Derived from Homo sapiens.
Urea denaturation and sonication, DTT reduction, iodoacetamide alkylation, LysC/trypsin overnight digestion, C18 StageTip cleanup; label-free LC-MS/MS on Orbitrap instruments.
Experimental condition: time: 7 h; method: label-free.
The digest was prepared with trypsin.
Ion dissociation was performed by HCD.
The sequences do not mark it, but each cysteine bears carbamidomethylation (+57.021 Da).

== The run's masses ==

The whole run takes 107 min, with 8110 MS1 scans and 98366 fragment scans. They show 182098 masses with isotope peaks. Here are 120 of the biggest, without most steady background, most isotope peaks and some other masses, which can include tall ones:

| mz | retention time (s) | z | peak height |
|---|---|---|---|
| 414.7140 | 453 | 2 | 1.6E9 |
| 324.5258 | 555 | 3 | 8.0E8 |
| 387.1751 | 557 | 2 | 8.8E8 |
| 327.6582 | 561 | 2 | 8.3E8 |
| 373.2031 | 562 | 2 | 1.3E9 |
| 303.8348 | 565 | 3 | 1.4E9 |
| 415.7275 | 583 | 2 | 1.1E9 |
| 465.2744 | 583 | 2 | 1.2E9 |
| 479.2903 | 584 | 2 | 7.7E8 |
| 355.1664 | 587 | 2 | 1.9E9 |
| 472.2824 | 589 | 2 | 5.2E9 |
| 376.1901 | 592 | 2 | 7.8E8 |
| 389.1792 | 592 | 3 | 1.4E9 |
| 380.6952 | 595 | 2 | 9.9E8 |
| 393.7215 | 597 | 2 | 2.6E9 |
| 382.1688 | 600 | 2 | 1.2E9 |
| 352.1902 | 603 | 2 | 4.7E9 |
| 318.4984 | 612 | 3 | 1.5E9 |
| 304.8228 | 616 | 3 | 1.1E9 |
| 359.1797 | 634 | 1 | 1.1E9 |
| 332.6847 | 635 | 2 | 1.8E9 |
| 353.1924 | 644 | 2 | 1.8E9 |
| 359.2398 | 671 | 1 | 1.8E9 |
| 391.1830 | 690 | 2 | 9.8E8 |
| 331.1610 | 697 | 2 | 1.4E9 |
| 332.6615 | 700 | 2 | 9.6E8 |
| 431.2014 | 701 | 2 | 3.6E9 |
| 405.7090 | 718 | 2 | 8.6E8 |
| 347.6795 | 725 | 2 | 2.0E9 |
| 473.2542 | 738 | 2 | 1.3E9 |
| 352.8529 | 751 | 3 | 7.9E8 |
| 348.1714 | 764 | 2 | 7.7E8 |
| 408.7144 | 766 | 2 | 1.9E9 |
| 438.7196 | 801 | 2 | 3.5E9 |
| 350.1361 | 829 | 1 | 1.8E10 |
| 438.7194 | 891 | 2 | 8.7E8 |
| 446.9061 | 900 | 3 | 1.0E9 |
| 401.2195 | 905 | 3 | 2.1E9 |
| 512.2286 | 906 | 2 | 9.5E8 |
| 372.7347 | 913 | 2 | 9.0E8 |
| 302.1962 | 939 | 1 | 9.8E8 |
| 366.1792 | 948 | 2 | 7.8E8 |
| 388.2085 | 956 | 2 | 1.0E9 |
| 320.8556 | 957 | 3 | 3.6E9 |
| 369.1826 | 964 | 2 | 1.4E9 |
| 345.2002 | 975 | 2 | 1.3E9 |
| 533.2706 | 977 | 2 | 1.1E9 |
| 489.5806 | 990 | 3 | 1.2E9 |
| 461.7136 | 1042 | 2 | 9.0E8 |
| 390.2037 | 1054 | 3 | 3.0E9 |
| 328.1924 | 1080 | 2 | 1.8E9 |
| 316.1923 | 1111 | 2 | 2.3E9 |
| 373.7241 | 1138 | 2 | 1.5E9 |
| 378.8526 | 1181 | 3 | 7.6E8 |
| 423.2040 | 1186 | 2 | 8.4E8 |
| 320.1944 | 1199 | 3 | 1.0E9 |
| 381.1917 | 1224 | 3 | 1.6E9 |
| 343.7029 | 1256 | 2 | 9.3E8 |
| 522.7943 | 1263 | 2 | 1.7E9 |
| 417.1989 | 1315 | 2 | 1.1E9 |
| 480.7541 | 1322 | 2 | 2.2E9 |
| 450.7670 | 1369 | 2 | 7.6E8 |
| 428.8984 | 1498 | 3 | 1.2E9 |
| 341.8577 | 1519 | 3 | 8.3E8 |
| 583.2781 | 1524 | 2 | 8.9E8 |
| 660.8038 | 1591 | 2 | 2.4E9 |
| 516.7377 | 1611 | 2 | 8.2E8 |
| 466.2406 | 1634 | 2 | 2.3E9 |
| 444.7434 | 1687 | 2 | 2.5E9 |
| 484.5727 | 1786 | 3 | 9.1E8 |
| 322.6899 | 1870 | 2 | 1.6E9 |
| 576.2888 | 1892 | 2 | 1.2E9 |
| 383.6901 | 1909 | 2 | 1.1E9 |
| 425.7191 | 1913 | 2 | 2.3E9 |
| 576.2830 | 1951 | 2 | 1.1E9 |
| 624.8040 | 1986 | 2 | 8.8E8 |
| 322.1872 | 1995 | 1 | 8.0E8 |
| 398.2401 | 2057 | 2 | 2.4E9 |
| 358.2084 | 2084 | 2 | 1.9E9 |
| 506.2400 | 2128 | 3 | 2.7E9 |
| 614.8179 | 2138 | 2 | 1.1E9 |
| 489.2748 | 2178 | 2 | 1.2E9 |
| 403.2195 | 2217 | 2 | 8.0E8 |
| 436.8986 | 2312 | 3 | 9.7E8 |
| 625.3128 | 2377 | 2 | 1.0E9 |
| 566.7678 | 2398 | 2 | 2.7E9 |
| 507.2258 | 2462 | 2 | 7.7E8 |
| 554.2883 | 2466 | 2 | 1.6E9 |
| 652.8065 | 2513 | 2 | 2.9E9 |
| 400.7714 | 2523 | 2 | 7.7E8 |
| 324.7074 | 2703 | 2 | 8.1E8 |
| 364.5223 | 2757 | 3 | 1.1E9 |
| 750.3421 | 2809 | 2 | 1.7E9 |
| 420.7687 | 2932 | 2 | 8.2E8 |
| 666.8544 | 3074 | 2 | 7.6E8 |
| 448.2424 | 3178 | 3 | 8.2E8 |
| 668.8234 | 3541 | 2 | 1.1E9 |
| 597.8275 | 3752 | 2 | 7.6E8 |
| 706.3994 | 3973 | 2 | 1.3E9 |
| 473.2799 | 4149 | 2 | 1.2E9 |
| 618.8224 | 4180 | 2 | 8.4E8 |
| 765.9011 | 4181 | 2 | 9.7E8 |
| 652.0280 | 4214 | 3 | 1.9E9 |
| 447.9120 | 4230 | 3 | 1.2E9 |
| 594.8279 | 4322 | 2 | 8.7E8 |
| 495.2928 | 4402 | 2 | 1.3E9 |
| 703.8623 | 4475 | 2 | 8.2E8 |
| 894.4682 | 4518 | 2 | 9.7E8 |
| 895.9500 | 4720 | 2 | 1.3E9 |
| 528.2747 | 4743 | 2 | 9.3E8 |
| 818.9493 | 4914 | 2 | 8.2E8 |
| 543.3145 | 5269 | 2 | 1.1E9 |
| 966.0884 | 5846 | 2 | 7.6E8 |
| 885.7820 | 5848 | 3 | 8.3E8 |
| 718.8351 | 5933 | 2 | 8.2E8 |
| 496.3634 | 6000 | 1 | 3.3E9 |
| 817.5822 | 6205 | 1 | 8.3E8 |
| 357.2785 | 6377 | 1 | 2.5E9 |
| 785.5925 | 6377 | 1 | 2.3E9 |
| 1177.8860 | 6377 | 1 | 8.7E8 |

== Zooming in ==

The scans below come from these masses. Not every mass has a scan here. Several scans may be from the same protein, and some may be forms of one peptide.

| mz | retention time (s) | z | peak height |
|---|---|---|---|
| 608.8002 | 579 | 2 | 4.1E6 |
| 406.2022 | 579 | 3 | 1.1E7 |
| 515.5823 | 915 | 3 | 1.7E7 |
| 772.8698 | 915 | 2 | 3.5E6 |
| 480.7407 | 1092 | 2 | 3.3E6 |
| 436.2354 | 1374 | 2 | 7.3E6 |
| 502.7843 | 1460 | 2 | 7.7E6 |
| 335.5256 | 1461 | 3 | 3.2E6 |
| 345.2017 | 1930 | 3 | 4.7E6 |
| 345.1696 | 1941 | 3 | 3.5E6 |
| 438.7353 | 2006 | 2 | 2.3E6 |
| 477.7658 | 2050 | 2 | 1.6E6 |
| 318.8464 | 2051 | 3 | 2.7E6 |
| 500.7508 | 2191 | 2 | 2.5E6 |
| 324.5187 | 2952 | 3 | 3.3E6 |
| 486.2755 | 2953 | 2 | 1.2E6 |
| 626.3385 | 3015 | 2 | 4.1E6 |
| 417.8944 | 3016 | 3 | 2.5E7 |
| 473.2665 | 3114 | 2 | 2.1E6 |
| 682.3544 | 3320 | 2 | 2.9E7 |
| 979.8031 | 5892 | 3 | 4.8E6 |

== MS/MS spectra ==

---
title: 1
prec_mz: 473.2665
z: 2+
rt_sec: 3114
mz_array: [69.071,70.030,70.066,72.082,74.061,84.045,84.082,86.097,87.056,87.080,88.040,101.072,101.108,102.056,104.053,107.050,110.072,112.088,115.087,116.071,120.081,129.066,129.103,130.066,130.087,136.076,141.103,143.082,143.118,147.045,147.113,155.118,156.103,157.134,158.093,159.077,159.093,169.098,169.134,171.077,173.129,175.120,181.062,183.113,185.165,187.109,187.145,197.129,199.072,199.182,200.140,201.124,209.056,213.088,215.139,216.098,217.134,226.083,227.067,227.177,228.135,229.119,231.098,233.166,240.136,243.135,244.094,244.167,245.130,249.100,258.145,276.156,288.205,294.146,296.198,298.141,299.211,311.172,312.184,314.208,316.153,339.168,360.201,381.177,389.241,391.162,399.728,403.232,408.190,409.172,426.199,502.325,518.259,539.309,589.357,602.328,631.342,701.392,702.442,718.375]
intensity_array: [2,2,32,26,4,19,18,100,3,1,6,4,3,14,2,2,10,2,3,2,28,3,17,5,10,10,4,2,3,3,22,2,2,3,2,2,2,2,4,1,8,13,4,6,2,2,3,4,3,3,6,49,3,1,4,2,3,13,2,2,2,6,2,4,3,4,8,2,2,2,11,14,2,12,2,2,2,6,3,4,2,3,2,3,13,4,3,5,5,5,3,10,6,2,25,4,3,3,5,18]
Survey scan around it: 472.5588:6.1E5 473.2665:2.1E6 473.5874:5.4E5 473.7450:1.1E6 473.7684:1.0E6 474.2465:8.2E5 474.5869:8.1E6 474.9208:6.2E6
Potential peptides:
- ENISLLEK - 0.99
Protein: Early endosome antigen 1 (EEA1, Q15075)
Fragment matches:
mz,ion
84.045,imm. E-H2O
84.082,imm. K-NH3
86.097,imm. L/I
87.056,imm. N
101.108,imm. K
102.056,a1
129.103,y1-H2O
130.087,y1-NH3
147.113,y1
216.098,a2
226.083,b2-H2O
227.067,b2-NH3
244.094,b2
258.145,y2-H2O
276.156,y2
296.198,internal-ISL-H2O
314.208,internal-ISL
339.168,b3-H2O
389.241,y3
426.199,b4-H2O
502.325,y4
589.357,y5
702.442,y6

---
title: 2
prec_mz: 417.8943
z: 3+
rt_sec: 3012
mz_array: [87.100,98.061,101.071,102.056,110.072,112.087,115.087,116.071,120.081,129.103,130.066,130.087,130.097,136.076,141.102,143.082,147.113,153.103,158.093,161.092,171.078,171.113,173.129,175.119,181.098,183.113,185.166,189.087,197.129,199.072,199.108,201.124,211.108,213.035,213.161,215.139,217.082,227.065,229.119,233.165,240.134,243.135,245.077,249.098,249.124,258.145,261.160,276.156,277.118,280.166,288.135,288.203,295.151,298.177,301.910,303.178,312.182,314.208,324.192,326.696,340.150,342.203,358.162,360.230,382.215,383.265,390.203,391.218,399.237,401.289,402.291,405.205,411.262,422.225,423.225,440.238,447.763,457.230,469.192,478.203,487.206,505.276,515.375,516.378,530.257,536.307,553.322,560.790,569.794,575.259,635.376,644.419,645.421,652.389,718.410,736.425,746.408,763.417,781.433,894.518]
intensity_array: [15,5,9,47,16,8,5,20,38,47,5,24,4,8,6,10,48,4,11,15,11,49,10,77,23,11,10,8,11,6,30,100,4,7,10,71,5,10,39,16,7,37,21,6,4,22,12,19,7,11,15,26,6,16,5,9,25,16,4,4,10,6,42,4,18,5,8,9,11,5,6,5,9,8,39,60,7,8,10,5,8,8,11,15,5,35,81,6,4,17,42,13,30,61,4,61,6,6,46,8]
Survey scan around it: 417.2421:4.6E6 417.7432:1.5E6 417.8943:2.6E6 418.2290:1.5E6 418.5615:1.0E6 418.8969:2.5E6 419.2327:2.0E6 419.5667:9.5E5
Potential peptides:
- LEDLEVIQHR - 0.99
Protein: Spectrin beta chain, non-erythrocytic 1 (SPTBN1, Q01082)
Fragment matches:
mz,ion
101.071,imm. Q
102.056,imm. E
110.072,imm. H
112.087,imm. R-NH3
158.093,y1-NH3
175.119,y1
215.139,a2
243.135,b2
295.151,y2-NH3
312.182,y2
324.192,internal-LEV-H2O
326.696,y5^2
340.150,b3-H2O
342.203,internal-LEV
358.162,b3
382.215,y6-H2O^2
391.218,y6^2
422.225,y3-H2O
440.238,y3
447.763,y7^2
457.230,internal-DLEV
487.206,internal-EDLE
505.276,y8^2
553.322,y4
560.790,y9-H2O^2
569.794,y9^2
652.389,y5
763.417,y6-H2O
781.433,y6
894.518,y7

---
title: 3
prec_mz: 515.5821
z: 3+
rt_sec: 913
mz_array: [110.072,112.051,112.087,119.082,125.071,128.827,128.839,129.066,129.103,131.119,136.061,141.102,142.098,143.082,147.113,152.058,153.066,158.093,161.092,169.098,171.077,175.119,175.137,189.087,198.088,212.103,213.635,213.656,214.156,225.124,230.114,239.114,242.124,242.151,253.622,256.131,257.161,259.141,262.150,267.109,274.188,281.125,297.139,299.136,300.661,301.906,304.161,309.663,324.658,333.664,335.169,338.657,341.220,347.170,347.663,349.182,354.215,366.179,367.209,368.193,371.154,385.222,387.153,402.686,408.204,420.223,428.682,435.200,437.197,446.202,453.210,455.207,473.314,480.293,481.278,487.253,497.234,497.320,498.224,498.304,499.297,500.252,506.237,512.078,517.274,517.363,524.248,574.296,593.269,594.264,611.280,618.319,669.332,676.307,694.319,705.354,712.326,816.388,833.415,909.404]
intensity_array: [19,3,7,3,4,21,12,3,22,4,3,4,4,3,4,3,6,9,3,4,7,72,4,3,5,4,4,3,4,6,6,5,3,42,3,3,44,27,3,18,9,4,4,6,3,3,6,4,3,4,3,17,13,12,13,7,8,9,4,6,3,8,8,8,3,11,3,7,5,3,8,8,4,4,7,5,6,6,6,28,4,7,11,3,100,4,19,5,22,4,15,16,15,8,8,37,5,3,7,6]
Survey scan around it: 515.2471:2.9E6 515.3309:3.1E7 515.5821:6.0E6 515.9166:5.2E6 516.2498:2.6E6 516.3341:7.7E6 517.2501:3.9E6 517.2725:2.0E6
Potential peptides:
- HEVSASTQSTPASSR - 0.99
Protein: Spectrin beta chain, non-erythrocytic 1 (SPTBN1, Q01082)
Fragment matches:
mz,ion
110.072,imm. H
112.087,imm. R-NH3
141.102,internal-PA-CO
158.093,y1-NH3
161.092,internal-ST-CO
169.098,internal-PA
171.077,internal-ST-H2O
175.119,y1
189.087,internal-ST
212.103,internal-TQ-H2O
230.114,internal-TQ
239.114,a2
253.622,b5-H2O^2
256.131,internal-PAS
259.141,y5^2
262.150,y2
267.109,b2
297.139,b6-H2O^2
300.661,y6-H2O^2
309.663,y6^2
347.663,b7-H2O^2
349.182,y3
366.179,b3
408.204,y8-H2O^2
420.223,y4
435.200,b4-H2O
453.210,b4
455.207,b9-H2O^2
500.252,y5-NH3
506.237,b5-H2O
517.274,y5
524.248,b5
593.269,b6-H2O
611.280,b6
618.319,y6
694.319,b7-H2O
705.354,y7
712.326,b7
816.388,y8-NH3
833.415,y8
909.404,b9-H2O

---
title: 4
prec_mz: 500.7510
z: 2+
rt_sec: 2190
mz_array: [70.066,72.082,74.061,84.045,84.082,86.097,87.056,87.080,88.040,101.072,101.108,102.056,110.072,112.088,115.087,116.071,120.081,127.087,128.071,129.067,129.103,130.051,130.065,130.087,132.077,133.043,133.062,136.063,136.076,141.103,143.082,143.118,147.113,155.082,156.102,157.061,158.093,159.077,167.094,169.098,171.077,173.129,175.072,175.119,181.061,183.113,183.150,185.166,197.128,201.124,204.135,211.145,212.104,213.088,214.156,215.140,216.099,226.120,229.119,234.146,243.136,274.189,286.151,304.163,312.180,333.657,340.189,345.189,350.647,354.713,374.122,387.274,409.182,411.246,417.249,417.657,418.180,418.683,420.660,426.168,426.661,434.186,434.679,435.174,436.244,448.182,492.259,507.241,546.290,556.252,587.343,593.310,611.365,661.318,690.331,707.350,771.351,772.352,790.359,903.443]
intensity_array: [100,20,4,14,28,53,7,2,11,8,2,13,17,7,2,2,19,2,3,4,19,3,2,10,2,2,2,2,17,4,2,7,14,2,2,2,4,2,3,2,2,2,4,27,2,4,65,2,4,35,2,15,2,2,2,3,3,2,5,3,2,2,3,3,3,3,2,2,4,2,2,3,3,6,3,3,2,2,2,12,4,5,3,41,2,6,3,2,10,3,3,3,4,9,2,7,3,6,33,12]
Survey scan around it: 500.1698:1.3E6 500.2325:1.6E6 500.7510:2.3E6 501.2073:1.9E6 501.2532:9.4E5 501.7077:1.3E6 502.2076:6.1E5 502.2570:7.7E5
Potential peptides:
- PIEDEIER - 0.99
Protein: AT-rich interactive domain-containing protein 4B (ARID4B, Q4LE39)
Fragment matches:
mz,ion
70.066,imm. P
84.045,imm. E-H2O
86.097,imm. L/I
88.040,imm. D
102.056,imm. E
112.088,imm. R-NH3
158.093,y1-NH3
175.119,y1
183.150,a2
211.145,b2
215.140,internal-IE-CO
243.136,internal-IE
286.151,y2-H2O
304.163,y2
340.189,b3
374.122,internal-EDE
417.249,y3
546.290,y4
661.318,y5
772.352,y6-H2O
790.359,y6
903.443,y7

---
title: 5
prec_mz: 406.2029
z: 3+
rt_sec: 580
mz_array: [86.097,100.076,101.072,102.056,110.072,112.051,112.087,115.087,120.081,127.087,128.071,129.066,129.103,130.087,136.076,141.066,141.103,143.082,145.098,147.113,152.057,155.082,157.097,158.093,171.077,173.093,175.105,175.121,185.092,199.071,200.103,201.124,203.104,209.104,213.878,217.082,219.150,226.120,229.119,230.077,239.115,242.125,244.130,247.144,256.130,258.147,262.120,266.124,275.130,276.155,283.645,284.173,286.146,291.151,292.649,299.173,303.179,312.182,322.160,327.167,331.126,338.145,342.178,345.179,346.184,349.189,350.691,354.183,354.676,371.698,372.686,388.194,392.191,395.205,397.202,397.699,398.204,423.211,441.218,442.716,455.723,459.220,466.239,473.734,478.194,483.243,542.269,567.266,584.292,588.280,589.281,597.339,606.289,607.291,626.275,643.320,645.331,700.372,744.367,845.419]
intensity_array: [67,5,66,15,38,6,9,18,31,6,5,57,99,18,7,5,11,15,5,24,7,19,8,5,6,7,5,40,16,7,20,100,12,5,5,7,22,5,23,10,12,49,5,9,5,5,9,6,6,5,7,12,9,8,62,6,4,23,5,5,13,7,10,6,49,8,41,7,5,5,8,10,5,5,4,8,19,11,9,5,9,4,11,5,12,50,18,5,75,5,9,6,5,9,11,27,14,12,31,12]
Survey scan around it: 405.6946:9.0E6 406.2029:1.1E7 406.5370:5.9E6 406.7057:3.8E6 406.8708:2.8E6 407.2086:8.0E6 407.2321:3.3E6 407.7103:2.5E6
Potential peptides:
- GAAATTTTTEHR - 0.99
Protein: Serine/threonine-protein kinase WNK1 (WNK1, Q9H4A3)
Fragment matches:
mz,ion
101.072,a2
102.056,imm. E
110.072,imm. H
112.087,imm. R-NH3
129.066,b2
158.093,y1-NH3
175.121,y1
200.103,b3
226.120,internal-AAT-H2O
244.130,internal-AAT
312.182,y2
322.160,y5^2
345.179,internal-AATT
354.183,b5-H2O
372.686,y6^2
423.211,y7^2
441.218,y3
473.734,y8^2
542.269,y4
643.320,y5
744.367,y6
845.419,y7

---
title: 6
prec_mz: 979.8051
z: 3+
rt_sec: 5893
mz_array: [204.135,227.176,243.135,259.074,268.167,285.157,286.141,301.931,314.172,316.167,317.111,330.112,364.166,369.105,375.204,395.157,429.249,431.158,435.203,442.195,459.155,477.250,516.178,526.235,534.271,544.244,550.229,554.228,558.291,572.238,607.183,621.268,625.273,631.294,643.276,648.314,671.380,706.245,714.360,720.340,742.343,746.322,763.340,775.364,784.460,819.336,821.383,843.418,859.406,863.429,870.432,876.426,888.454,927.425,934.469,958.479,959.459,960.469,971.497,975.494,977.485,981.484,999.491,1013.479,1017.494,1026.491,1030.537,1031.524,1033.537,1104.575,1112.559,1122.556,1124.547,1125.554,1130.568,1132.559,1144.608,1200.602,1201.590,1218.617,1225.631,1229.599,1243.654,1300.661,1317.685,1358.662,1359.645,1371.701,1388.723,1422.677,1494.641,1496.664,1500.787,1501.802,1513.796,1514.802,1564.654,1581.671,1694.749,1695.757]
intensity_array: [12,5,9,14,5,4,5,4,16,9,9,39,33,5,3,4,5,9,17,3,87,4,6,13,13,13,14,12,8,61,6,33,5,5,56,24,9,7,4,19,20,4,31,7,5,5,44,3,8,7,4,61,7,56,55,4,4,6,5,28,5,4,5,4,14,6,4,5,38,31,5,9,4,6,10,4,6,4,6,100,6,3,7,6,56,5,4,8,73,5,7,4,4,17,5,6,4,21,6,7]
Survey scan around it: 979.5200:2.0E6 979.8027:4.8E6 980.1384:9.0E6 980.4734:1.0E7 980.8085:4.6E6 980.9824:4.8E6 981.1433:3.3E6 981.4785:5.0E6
Potential peptides:
- VADSSPFALELLISD(-18.01)DCFVLDNGLCGK - 0.40
- VADSSPFALELLISDD(-18.01)CFVLDNGLCGK - 0.40
Protein: Macrophage-capping protein (CAPG, P40121)
Fragment matches under the best match:
mz,ion
204.135,y2
285.157,internal-NGL
286.141,b3
314.172,internal-ALE
316.167,internal-PFA
364.166,y3
429.249,internal-PFAL
442.195,b5-H2O
477.250,y4
534.271,y5
558.291,internal-PFALE
631.294,y6-NH3
648.314,y6
671.380,internal-PFALEL
746.322,y7-NH3
763.340,y7
775.364,b8
859.406,y8-NH3
870.432,b9-H2O
876.426,y8
888.454,b9
958.479,y9-NH3
975.494,y9
999.491,b10-H2O
1017.494,b10
1112.559,b11-H2O
1122.556,y10
1130.568,b11
1243.654,b12
1494.641,y13
1564.654,y14-NH3
1581.671,y14
1694.749,y15
1695.757,y15 13C

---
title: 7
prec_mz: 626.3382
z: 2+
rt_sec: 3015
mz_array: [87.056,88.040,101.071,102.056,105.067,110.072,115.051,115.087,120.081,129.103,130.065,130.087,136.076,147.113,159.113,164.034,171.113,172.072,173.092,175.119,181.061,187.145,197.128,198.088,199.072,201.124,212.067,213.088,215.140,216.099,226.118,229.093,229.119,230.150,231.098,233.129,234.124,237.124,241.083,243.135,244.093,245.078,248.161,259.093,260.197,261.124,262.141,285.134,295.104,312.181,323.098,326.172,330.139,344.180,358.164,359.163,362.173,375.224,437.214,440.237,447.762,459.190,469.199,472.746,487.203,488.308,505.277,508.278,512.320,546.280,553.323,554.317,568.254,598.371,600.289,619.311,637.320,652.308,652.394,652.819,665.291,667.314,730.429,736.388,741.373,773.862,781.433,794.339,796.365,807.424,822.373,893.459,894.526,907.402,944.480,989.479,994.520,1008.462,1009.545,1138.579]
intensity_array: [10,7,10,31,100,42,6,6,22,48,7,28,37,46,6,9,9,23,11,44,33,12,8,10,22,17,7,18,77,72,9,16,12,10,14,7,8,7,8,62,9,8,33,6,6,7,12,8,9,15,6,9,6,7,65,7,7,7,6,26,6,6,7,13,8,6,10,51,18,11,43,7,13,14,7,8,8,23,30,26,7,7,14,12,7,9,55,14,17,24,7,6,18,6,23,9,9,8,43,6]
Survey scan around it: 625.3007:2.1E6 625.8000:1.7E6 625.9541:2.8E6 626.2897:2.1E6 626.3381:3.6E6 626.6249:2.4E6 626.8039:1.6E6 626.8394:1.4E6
Same neutral mass as scan 2, in a different charge state and at about the same time. Recurring here: scan 2's y2, y3, y4, y5, y6, y7, y7^2 and y8^2.
Potential peptides:
- LEDLEVIQHR - 0.99
Protein: Spectrin beta chain, non-erythrocytic 1 (SPTBN1, Q01082)
Fragment matches:
mz,ion
88.040,imm. D
101.071,imm. Q
102.056,imm. E
110.072,imm. H
175.119,y1
215.140,a2
243.135,b2
312.181,y2
358.164,b3
440.237,y3
447.762,y7^2
487.203,internal-EDLE
505.277,y8^2
553.323,y4
600.289,b5
652.394,y5
781.433,y6
894.526,y7
1009.545,y8
1138.579,y9
Likely co-fragmented peptide: SQNGGEPDFHAVEPYTK, 3+, precursor 625.96. Ions: y1 147.113, b2 216.099, y2 248.161, y4 508.278, y5 637.320, y6 736.388, y7 807.424

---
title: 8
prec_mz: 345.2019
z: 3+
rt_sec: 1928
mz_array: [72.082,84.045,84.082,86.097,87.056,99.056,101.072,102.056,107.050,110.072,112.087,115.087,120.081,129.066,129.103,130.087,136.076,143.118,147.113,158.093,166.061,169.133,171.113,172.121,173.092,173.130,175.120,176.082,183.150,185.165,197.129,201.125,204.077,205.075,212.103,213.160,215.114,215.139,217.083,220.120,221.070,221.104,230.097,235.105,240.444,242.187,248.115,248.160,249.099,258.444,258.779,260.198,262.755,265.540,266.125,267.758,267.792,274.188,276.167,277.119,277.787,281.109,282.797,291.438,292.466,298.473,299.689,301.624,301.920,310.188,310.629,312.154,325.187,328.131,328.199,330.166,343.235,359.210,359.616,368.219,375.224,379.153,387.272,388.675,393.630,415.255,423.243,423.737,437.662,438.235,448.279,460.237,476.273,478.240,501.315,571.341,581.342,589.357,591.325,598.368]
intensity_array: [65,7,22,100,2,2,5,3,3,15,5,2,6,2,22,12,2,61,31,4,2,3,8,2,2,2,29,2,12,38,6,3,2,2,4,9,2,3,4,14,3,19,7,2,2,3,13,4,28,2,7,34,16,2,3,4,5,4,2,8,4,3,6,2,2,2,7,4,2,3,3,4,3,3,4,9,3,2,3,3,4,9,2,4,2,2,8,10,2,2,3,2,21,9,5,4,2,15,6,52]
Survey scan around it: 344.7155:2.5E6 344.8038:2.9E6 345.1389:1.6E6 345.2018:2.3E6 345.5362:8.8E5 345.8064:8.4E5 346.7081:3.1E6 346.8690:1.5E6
Potential peptides:
- GLQHPNIVR - 0.99
Protein: Serine/threonine-protein kinase WNK1 (WNK1, Q9H4A3) (or a close relative)
Fragment matches:
mz,ion
72.082,imm. V
84.045,imm. Q-NH3
86.097,imm. L/I
87.056,imm. N
101.072,imm. Q
110.072,imm. H
112.087,imm. R-NH3
143.118,a2
158.093,y1-NH3
171.113,b2
175.120,y1
274.188,y2
299.689,y5^2
325.187,internal-PNI
368.219,y6^2
387.272,y3
423.737,y7-NH3^2
501.315,y4
581.342,y5-NH3
598.368,y5

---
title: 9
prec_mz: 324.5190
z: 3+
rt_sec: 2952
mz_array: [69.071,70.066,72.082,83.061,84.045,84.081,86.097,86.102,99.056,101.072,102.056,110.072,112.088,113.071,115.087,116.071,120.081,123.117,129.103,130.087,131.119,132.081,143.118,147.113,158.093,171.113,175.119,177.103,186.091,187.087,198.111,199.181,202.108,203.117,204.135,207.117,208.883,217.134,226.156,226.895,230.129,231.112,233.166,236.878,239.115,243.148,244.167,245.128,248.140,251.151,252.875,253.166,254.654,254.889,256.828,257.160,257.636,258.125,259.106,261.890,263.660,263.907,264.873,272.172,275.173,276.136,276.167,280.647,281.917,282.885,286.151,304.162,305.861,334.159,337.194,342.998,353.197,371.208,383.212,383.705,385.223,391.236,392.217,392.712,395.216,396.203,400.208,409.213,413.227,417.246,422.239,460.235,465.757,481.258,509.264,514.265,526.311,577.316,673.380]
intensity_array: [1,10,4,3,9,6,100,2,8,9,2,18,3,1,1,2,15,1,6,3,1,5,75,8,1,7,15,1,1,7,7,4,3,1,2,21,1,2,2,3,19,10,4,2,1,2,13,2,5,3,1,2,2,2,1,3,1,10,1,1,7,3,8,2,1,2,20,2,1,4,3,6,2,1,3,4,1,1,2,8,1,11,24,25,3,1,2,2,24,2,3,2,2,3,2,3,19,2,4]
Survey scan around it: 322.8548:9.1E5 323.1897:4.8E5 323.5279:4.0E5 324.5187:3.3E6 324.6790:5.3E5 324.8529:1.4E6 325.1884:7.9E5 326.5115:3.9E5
Potential peptides:
- GLQFLHTR - 0.99
Protein: Serine/threonine-protein kinase WNK1 (WNK1, Q9H4A3) (or a close relative)
Fragment matches:
mz,ion
84.045,imm. Q-NH3
86.097,imm. L/I
101.072,imm. Q
110.072,imm. H
112.088,imm. R-NH3
120.081,imm. F
143.118,a2
158.093,y1-NH3
171.113,b2
175.119,y1
198.111,y3-H2O^2
207.117,y3^2
239.115,internal-HT
248.140,internal-QF-CO
251.151,internal-LH
254.654,y4-H2O^2
263.660,y4^2
276.136,internal-QF
276.167,y2
337.194,y5^2
392.217,y6-H2O^2
392.712,y6-NH3^2
395.216,y3-H2O
396.203,y3-NH3
413.227,y3
526.311,y4
673.380,y5

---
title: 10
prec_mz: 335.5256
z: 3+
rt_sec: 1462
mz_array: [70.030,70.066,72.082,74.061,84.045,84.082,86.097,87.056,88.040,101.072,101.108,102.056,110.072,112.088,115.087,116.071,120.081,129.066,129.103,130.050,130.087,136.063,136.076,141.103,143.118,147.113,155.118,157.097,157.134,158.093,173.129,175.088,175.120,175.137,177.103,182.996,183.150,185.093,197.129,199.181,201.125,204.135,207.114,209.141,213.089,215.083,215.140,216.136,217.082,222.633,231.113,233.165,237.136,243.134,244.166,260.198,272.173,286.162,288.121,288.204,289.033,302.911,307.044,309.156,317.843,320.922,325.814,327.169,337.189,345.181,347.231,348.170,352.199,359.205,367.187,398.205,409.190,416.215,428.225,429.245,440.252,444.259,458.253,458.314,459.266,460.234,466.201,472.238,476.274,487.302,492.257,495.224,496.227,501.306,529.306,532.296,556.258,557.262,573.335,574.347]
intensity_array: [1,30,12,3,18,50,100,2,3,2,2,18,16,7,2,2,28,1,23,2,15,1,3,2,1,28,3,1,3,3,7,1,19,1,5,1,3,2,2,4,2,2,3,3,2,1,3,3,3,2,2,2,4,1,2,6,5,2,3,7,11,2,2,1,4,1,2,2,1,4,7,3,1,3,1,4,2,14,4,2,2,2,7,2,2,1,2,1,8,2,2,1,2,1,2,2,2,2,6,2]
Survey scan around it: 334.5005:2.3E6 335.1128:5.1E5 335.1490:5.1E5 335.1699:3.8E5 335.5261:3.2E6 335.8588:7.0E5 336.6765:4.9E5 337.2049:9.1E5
Potential peptides:
- KSEALESIK - 0.99
Protein: Early endosome antigen 1 (EEA1, Q15075)
Fragment matches:
mz,ion
74.061,y1^2
84.045,imm. E-H2O
84.082,imm. K-NH3
86.097,imm. L/I
101.108,a1
102.056,imm. E
129.103,y1-H2O
130.087,y1-NH3
147.113,y1
216.136,b2
260.198,y2
288.121,internal-SEA
327.169,b3-H2O
345.181,b3
347.231,y3
398.205,b4-H2O
416.215,b4
458.253,y4-H2O
476.274,y4
501.306,a5
529.306,b5

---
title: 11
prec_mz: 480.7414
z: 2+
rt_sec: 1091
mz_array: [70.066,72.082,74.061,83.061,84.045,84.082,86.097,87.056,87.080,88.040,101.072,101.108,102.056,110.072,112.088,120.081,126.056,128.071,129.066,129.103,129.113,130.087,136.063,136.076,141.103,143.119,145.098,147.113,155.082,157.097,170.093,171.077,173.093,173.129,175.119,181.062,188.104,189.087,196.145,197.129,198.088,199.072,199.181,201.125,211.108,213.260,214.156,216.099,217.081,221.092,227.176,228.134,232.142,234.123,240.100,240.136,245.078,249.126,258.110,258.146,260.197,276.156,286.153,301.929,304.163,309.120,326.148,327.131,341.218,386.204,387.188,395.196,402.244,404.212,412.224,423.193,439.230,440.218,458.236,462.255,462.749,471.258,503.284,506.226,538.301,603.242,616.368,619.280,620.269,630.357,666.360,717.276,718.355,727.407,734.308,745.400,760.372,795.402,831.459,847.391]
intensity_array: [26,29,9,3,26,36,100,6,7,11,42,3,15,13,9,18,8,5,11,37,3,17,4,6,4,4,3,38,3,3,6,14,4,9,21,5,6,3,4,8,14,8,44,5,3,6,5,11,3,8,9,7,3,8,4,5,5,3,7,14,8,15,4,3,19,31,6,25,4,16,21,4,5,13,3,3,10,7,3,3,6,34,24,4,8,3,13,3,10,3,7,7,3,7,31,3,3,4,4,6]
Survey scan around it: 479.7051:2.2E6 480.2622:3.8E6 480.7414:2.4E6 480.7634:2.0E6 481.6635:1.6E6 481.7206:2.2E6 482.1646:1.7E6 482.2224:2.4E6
Potential peptides:
- LLNNSDER - 0.99
Protein: AT-rich interactive domain-containing protein 4B (ARID4B, Q4LE39)
Fragment matches:
mz,ion
84.045,imm. E-H2O
86.097,imm. L/I
87.056,imm. N
88.040,imm. D
102.056,imm. E
112.088,imm. R-NH3
129.113,imm. R
175.119,y1
199.181,a2
227.176,b2
286.153,y2-H2O
304.163,y2
341.218,b3
506.226,y4
603.242,y5-NH3
620.269,y5
717.276,y6-NH3
734.308,y6
847.391,y7

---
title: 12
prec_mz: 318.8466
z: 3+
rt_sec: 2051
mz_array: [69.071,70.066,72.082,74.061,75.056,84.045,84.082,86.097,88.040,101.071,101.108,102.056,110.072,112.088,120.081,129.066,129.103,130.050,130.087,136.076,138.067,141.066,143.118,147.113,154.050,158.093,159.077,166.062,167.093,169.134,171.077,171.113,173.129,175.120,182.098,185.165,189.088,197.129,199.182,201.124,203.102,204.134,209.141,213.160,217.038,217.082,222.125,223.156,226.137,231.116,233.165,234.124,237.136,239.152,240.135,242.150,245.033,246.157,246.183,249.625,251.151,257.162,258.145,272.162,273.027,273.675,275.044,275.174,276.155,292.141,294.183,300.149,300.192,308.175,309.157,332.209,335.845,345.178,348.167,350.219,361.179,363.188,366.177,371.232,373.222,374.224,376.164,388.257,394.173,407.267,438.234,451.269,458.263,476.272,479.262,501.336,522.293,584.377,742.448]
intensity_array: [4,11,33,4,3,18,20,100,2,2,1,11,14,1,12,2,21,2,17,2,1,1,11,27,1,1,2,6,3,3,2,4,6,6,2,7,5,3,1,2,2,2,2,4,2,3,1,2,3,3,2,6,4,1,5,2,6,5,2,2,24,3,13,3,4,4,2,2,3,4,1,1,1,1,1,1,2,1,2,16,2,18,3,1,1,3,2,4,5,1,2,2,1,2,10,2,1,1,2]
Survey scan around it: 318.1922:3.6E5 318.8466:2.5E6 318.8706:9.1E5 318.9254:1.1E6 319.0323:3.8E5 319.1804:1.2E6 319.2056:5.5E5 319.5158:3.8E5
Potential peptides:
- IHVELSEK - 0.99
Protein: Early endosome antigen 1 (EEA1, Q15075)
Fragment matches:
mz,ion
72.082,imm. V
74.061,y1^2
84.045,imm. E-H2O
84.082,imm. K-NH3
86.097,imm. L/I
101.108,imm. K
102.056,imm. E
110.072,imm. H
129.103,y1-H2O
130.087,y1-NH3
147.113,y1
173.129,internal-LS-CO
182.098,y3^2
189.088,internal-SE-CO
201.124,internal-LS
209.141,internal-HV-CO
217.082,internal-SE
223.156,a2
237.136,internal-HV
240.135,b4^2
251.151,b2
258.145,y2-H2O
276.155,y2
332.209,b3-H2O
345.178,y3-H2O
348.167,internal-HVE-H2O
350.219,b3
363.188,y3
366.177,internal-HVE
451.269,a4
458.263,y4-H2O
476.272,y4
479.262,b4

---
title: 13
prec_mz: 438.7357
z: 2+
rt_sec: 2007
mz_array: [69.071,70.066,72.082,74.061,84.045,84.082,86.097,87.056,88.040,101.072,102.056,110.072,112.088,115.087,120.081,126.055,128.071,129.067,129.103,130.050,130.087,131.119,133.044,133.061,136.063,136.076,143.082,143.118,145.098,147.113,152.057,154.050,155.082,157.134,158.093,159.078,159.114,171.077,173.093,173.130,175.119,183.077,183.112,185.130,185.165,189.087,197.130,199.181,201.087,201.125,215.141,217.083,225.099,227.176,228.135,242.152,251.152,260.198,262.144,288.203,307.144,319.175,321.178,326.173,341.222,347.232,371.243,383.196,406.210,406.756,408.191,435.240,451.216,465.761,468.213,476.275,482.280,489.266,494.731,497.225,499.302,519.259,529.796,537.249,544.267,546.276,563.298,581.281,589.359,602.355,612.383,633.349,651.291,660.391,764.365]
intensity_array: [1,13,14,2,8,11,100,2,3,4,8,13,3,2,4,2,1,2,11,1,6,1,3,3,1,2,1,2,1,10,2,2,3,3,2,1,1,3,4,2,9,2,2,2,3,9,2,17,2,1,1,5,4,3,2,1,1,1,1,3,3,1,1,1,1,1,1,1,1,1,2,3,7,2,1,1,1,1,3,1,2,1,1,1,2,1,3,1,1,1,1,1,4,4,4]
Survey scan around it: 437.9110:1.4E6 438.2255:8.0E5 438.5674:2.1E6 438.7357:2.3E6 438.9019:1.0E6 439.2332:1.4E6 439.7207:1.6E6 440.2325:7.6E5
Against scan 10, this peptide measures about 128.10 Da lighter. Recurring here: that scan's y1, y2, y3 and y4. Shifted by that mass: that scan's b3 to 217.083 (b2 here).
Potential peptides:
- SEALESIK - 0.99
Protein: Early endosome antigen 1 (EEA1, Q15075)
Fragment matches:
mz,ion
84.045,imm. E-H2O
84.082,imm. K-NH3
86.097,imm. L/I
102.056,imm. E
129.103,y1-H2O
130.087,y1-NH3
147.113,y1
189.087,a2
217.083,b2
260.198,y2
347.232,y3
383.196,b4-H2O
476.275,y4
589.359,y5
660.391,y6

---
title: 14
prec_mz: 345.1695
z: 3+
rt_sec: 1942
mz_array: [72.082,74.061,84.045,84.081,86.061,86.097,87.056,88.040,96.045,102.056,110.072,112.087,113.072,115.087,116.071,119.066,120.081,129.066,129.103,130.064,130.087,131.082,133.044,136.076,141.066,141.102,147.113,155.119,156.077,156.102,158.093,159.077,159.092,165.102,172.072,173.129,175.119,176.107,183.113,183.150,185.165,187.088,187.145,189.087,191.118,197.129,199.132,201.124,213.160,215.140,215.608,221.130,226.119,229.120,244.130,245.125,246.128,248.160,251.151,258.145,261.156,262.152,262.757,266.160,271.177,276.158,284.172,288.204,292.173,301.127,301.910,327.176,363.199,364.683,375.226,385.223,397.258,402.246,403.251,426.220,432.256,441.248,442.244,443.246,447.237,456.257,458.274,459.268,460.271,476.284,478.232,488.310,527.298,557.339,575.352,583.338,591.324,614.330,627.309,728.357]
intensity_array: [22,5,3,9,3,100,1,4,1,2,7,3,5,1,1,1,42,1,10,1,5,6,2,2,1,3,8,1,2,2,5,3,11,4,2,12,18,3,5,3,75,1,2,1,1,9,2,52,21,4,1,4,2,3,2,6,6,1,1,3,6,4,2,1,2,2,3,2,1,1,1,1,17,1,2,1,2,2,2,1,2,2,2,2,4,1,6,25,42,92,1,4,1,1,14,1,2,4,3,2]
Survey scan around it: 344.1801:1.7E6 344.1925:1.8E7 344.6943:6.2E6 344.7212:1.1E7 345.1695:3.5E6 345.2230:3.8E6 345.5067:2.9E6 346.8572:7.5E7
Potential peptides:
- GTFTDDLHK - 0.99
Protein: Serine/threonine-protein kinase WNK1 (WNK1, Q9H4A3) (or a close relative)
Fragment matches:
mz,ion
74.061,y1^2
84.081,imm. K-NH3
86.097,imm. L/I
88.040,imm. D
110.072,imm. H
120.081,imm. F
129.103,y1-H2O
130.087,y1-NH3
131.082,a2
141.066,b2-H2O
147.113,y1
159.077,b2
199.132,y3^2
266.160,y2-H2O
284.172,y2
364.683,y6^2
397.258,y3
627.309,y5
728.357,y6

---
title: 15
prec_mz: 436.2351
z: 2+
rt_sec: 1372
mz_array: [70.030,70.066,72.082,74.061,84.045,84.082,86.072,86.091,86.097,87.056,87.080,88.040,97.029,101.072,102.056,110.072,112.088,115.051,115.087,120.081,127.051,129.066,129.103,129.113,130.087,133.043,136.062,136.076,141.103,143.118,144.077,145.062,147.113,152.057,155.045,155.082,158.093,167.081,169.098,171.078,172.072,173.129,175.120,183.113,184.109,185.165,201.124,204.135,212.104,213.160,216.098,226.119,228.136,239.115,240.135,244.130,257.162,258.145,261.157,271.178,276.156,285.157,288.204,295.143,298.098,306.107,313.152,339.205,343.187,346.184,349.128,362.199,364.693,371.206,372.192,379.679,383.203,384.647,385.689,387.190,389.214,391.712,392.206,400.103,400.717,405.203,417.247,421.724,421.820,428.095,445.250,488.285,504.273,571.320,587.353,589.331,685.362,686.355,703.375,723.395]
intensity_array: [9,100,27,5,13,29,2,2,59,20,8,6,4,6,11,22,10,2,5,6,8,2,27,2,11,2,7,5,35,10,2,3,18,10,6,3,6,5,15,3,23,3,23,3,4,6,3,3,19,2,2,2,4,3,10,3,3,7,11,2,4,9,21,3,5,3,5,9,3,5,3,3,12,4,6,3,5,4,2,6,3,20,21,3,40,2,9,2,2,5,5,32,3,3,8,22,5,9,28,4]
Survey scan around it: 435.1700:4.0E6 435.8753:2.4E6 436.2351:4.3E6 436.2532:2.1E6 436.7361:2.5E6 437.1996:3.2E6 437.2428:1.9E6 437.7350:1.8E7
Potential peptides:
- APNTAELR - 0.99
Protein: Proto-oncogene c-Rel (REL, Q04864)
Fragment matches:
mz,ion
70.066,imm. P
74.061,imm. T
84.045,imm. E-H2O
86.097,imm. L/I
87.056,imm. N
102.056,imm. E
112.088,imm. R-NH3
129.113,imm. R
141.103,a2
158.093,y1-NH3
169.098,b2
175.120,y1
184.109,internal-PN-CO
212.104,internal-PN
216.098,internal-NT
271.178,y2-NH3
288.204,y2
295.143,internal-PNT-H2O
313.152,internal-PNT
343.187,y6-H2O^2
391.712,y7-H2O^2
392.206,y7-NH3^2
400.717,y7^2
417.247,y3
488.285,y4
571.320,y5-H2O
589.331,y5
685.362,y6-H2O
686.355,y6-NH3
703.375,y6

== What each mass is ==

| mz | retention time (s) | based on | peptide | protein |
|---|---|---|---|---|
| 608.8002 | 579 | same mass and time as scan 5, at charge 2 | GAAATTTTTEHR | WNK1 |
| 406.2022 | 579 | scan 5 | GAAATTTTTEHR | WNK1 |
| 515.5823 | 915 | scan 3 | HEVSASTQSTPASSR | SPTBN1 |
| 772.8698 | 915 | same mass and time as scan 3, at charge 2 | HEVSASTQSTPASSR | SPTBN1 |
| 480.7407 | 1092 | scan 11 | LLNNSDER | ARID4B |
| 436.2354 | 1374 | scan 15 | APNTAELR | REL |
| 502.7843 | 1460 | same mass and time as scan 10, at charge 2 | KSEALESIK | EEA1 |
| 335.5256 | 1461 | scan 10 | KSEALESIK | EEA1 |
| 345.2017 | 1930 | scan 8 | GLQHPNIVR | WNK1 (or a close relative) |
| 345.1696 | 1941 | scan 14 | GTFTDDLHK | WNK1 (or a close relative) |
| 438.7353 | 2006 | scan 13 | SEALESIK | EEA1 |
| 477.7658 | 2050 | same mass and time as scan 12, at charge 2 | IHVELSEK | EEA1 |
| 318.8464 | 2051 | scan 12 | IHVELSEK | EEA1 |
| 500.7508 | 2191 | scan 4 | PIEDEIER | ARID4B |
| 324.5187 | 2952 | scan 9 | GLQFLHTR | WNK1 (or a close relative) |
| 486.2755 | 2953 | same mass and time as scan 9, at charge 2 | GLQFLHTR | WNK1 (or a close relative) |
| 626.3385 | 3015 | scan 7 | LEDLEVIQHR | SPTBN1 |
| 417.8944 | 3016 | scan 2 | LEDLEVIQHR | SPTBN1 |
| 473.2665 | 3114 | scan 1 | ENISLLEK | EEA1 |
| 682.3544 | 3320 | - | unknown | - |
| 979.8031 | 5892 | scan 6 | VADSSPFALELLISD(-18.01)DCFVLDNGLCGK (site uncertain) | CAPG |

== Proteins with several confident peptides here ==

- Scans 1, 10, 12 and 13: 4 peptides of Early endosome antigen 1 (EEA1, Q15075). These scans cover residues 363-370, 537-544 and 791-799 of its 1411 residues.
- Scans 2, 3 and 7: 2 peptides of Spectrin beta chain, non-erythrocytic 1 (SPTBN1, Q01082). These scans cover residues 881-890 and 2311-2325 of its 2364 residues.
- Scans 4 and 11: 2 peptides of AT-rich interactive domain-containing protein 4B (ARID4B, Q4LE39). These scans cover residues 454-461 and 908-915 of its 1312 residues.
- Scans 5, 8, 9 and 14: 4 peptides of Serine/threonine-protein kinase WNK1 (WNK1, Q9H4A3). These scans cover residues 67-78, 274-282, 334-341 and 2244-2252 of its 2382 residues. 3 of the peptides could also come from a close relative.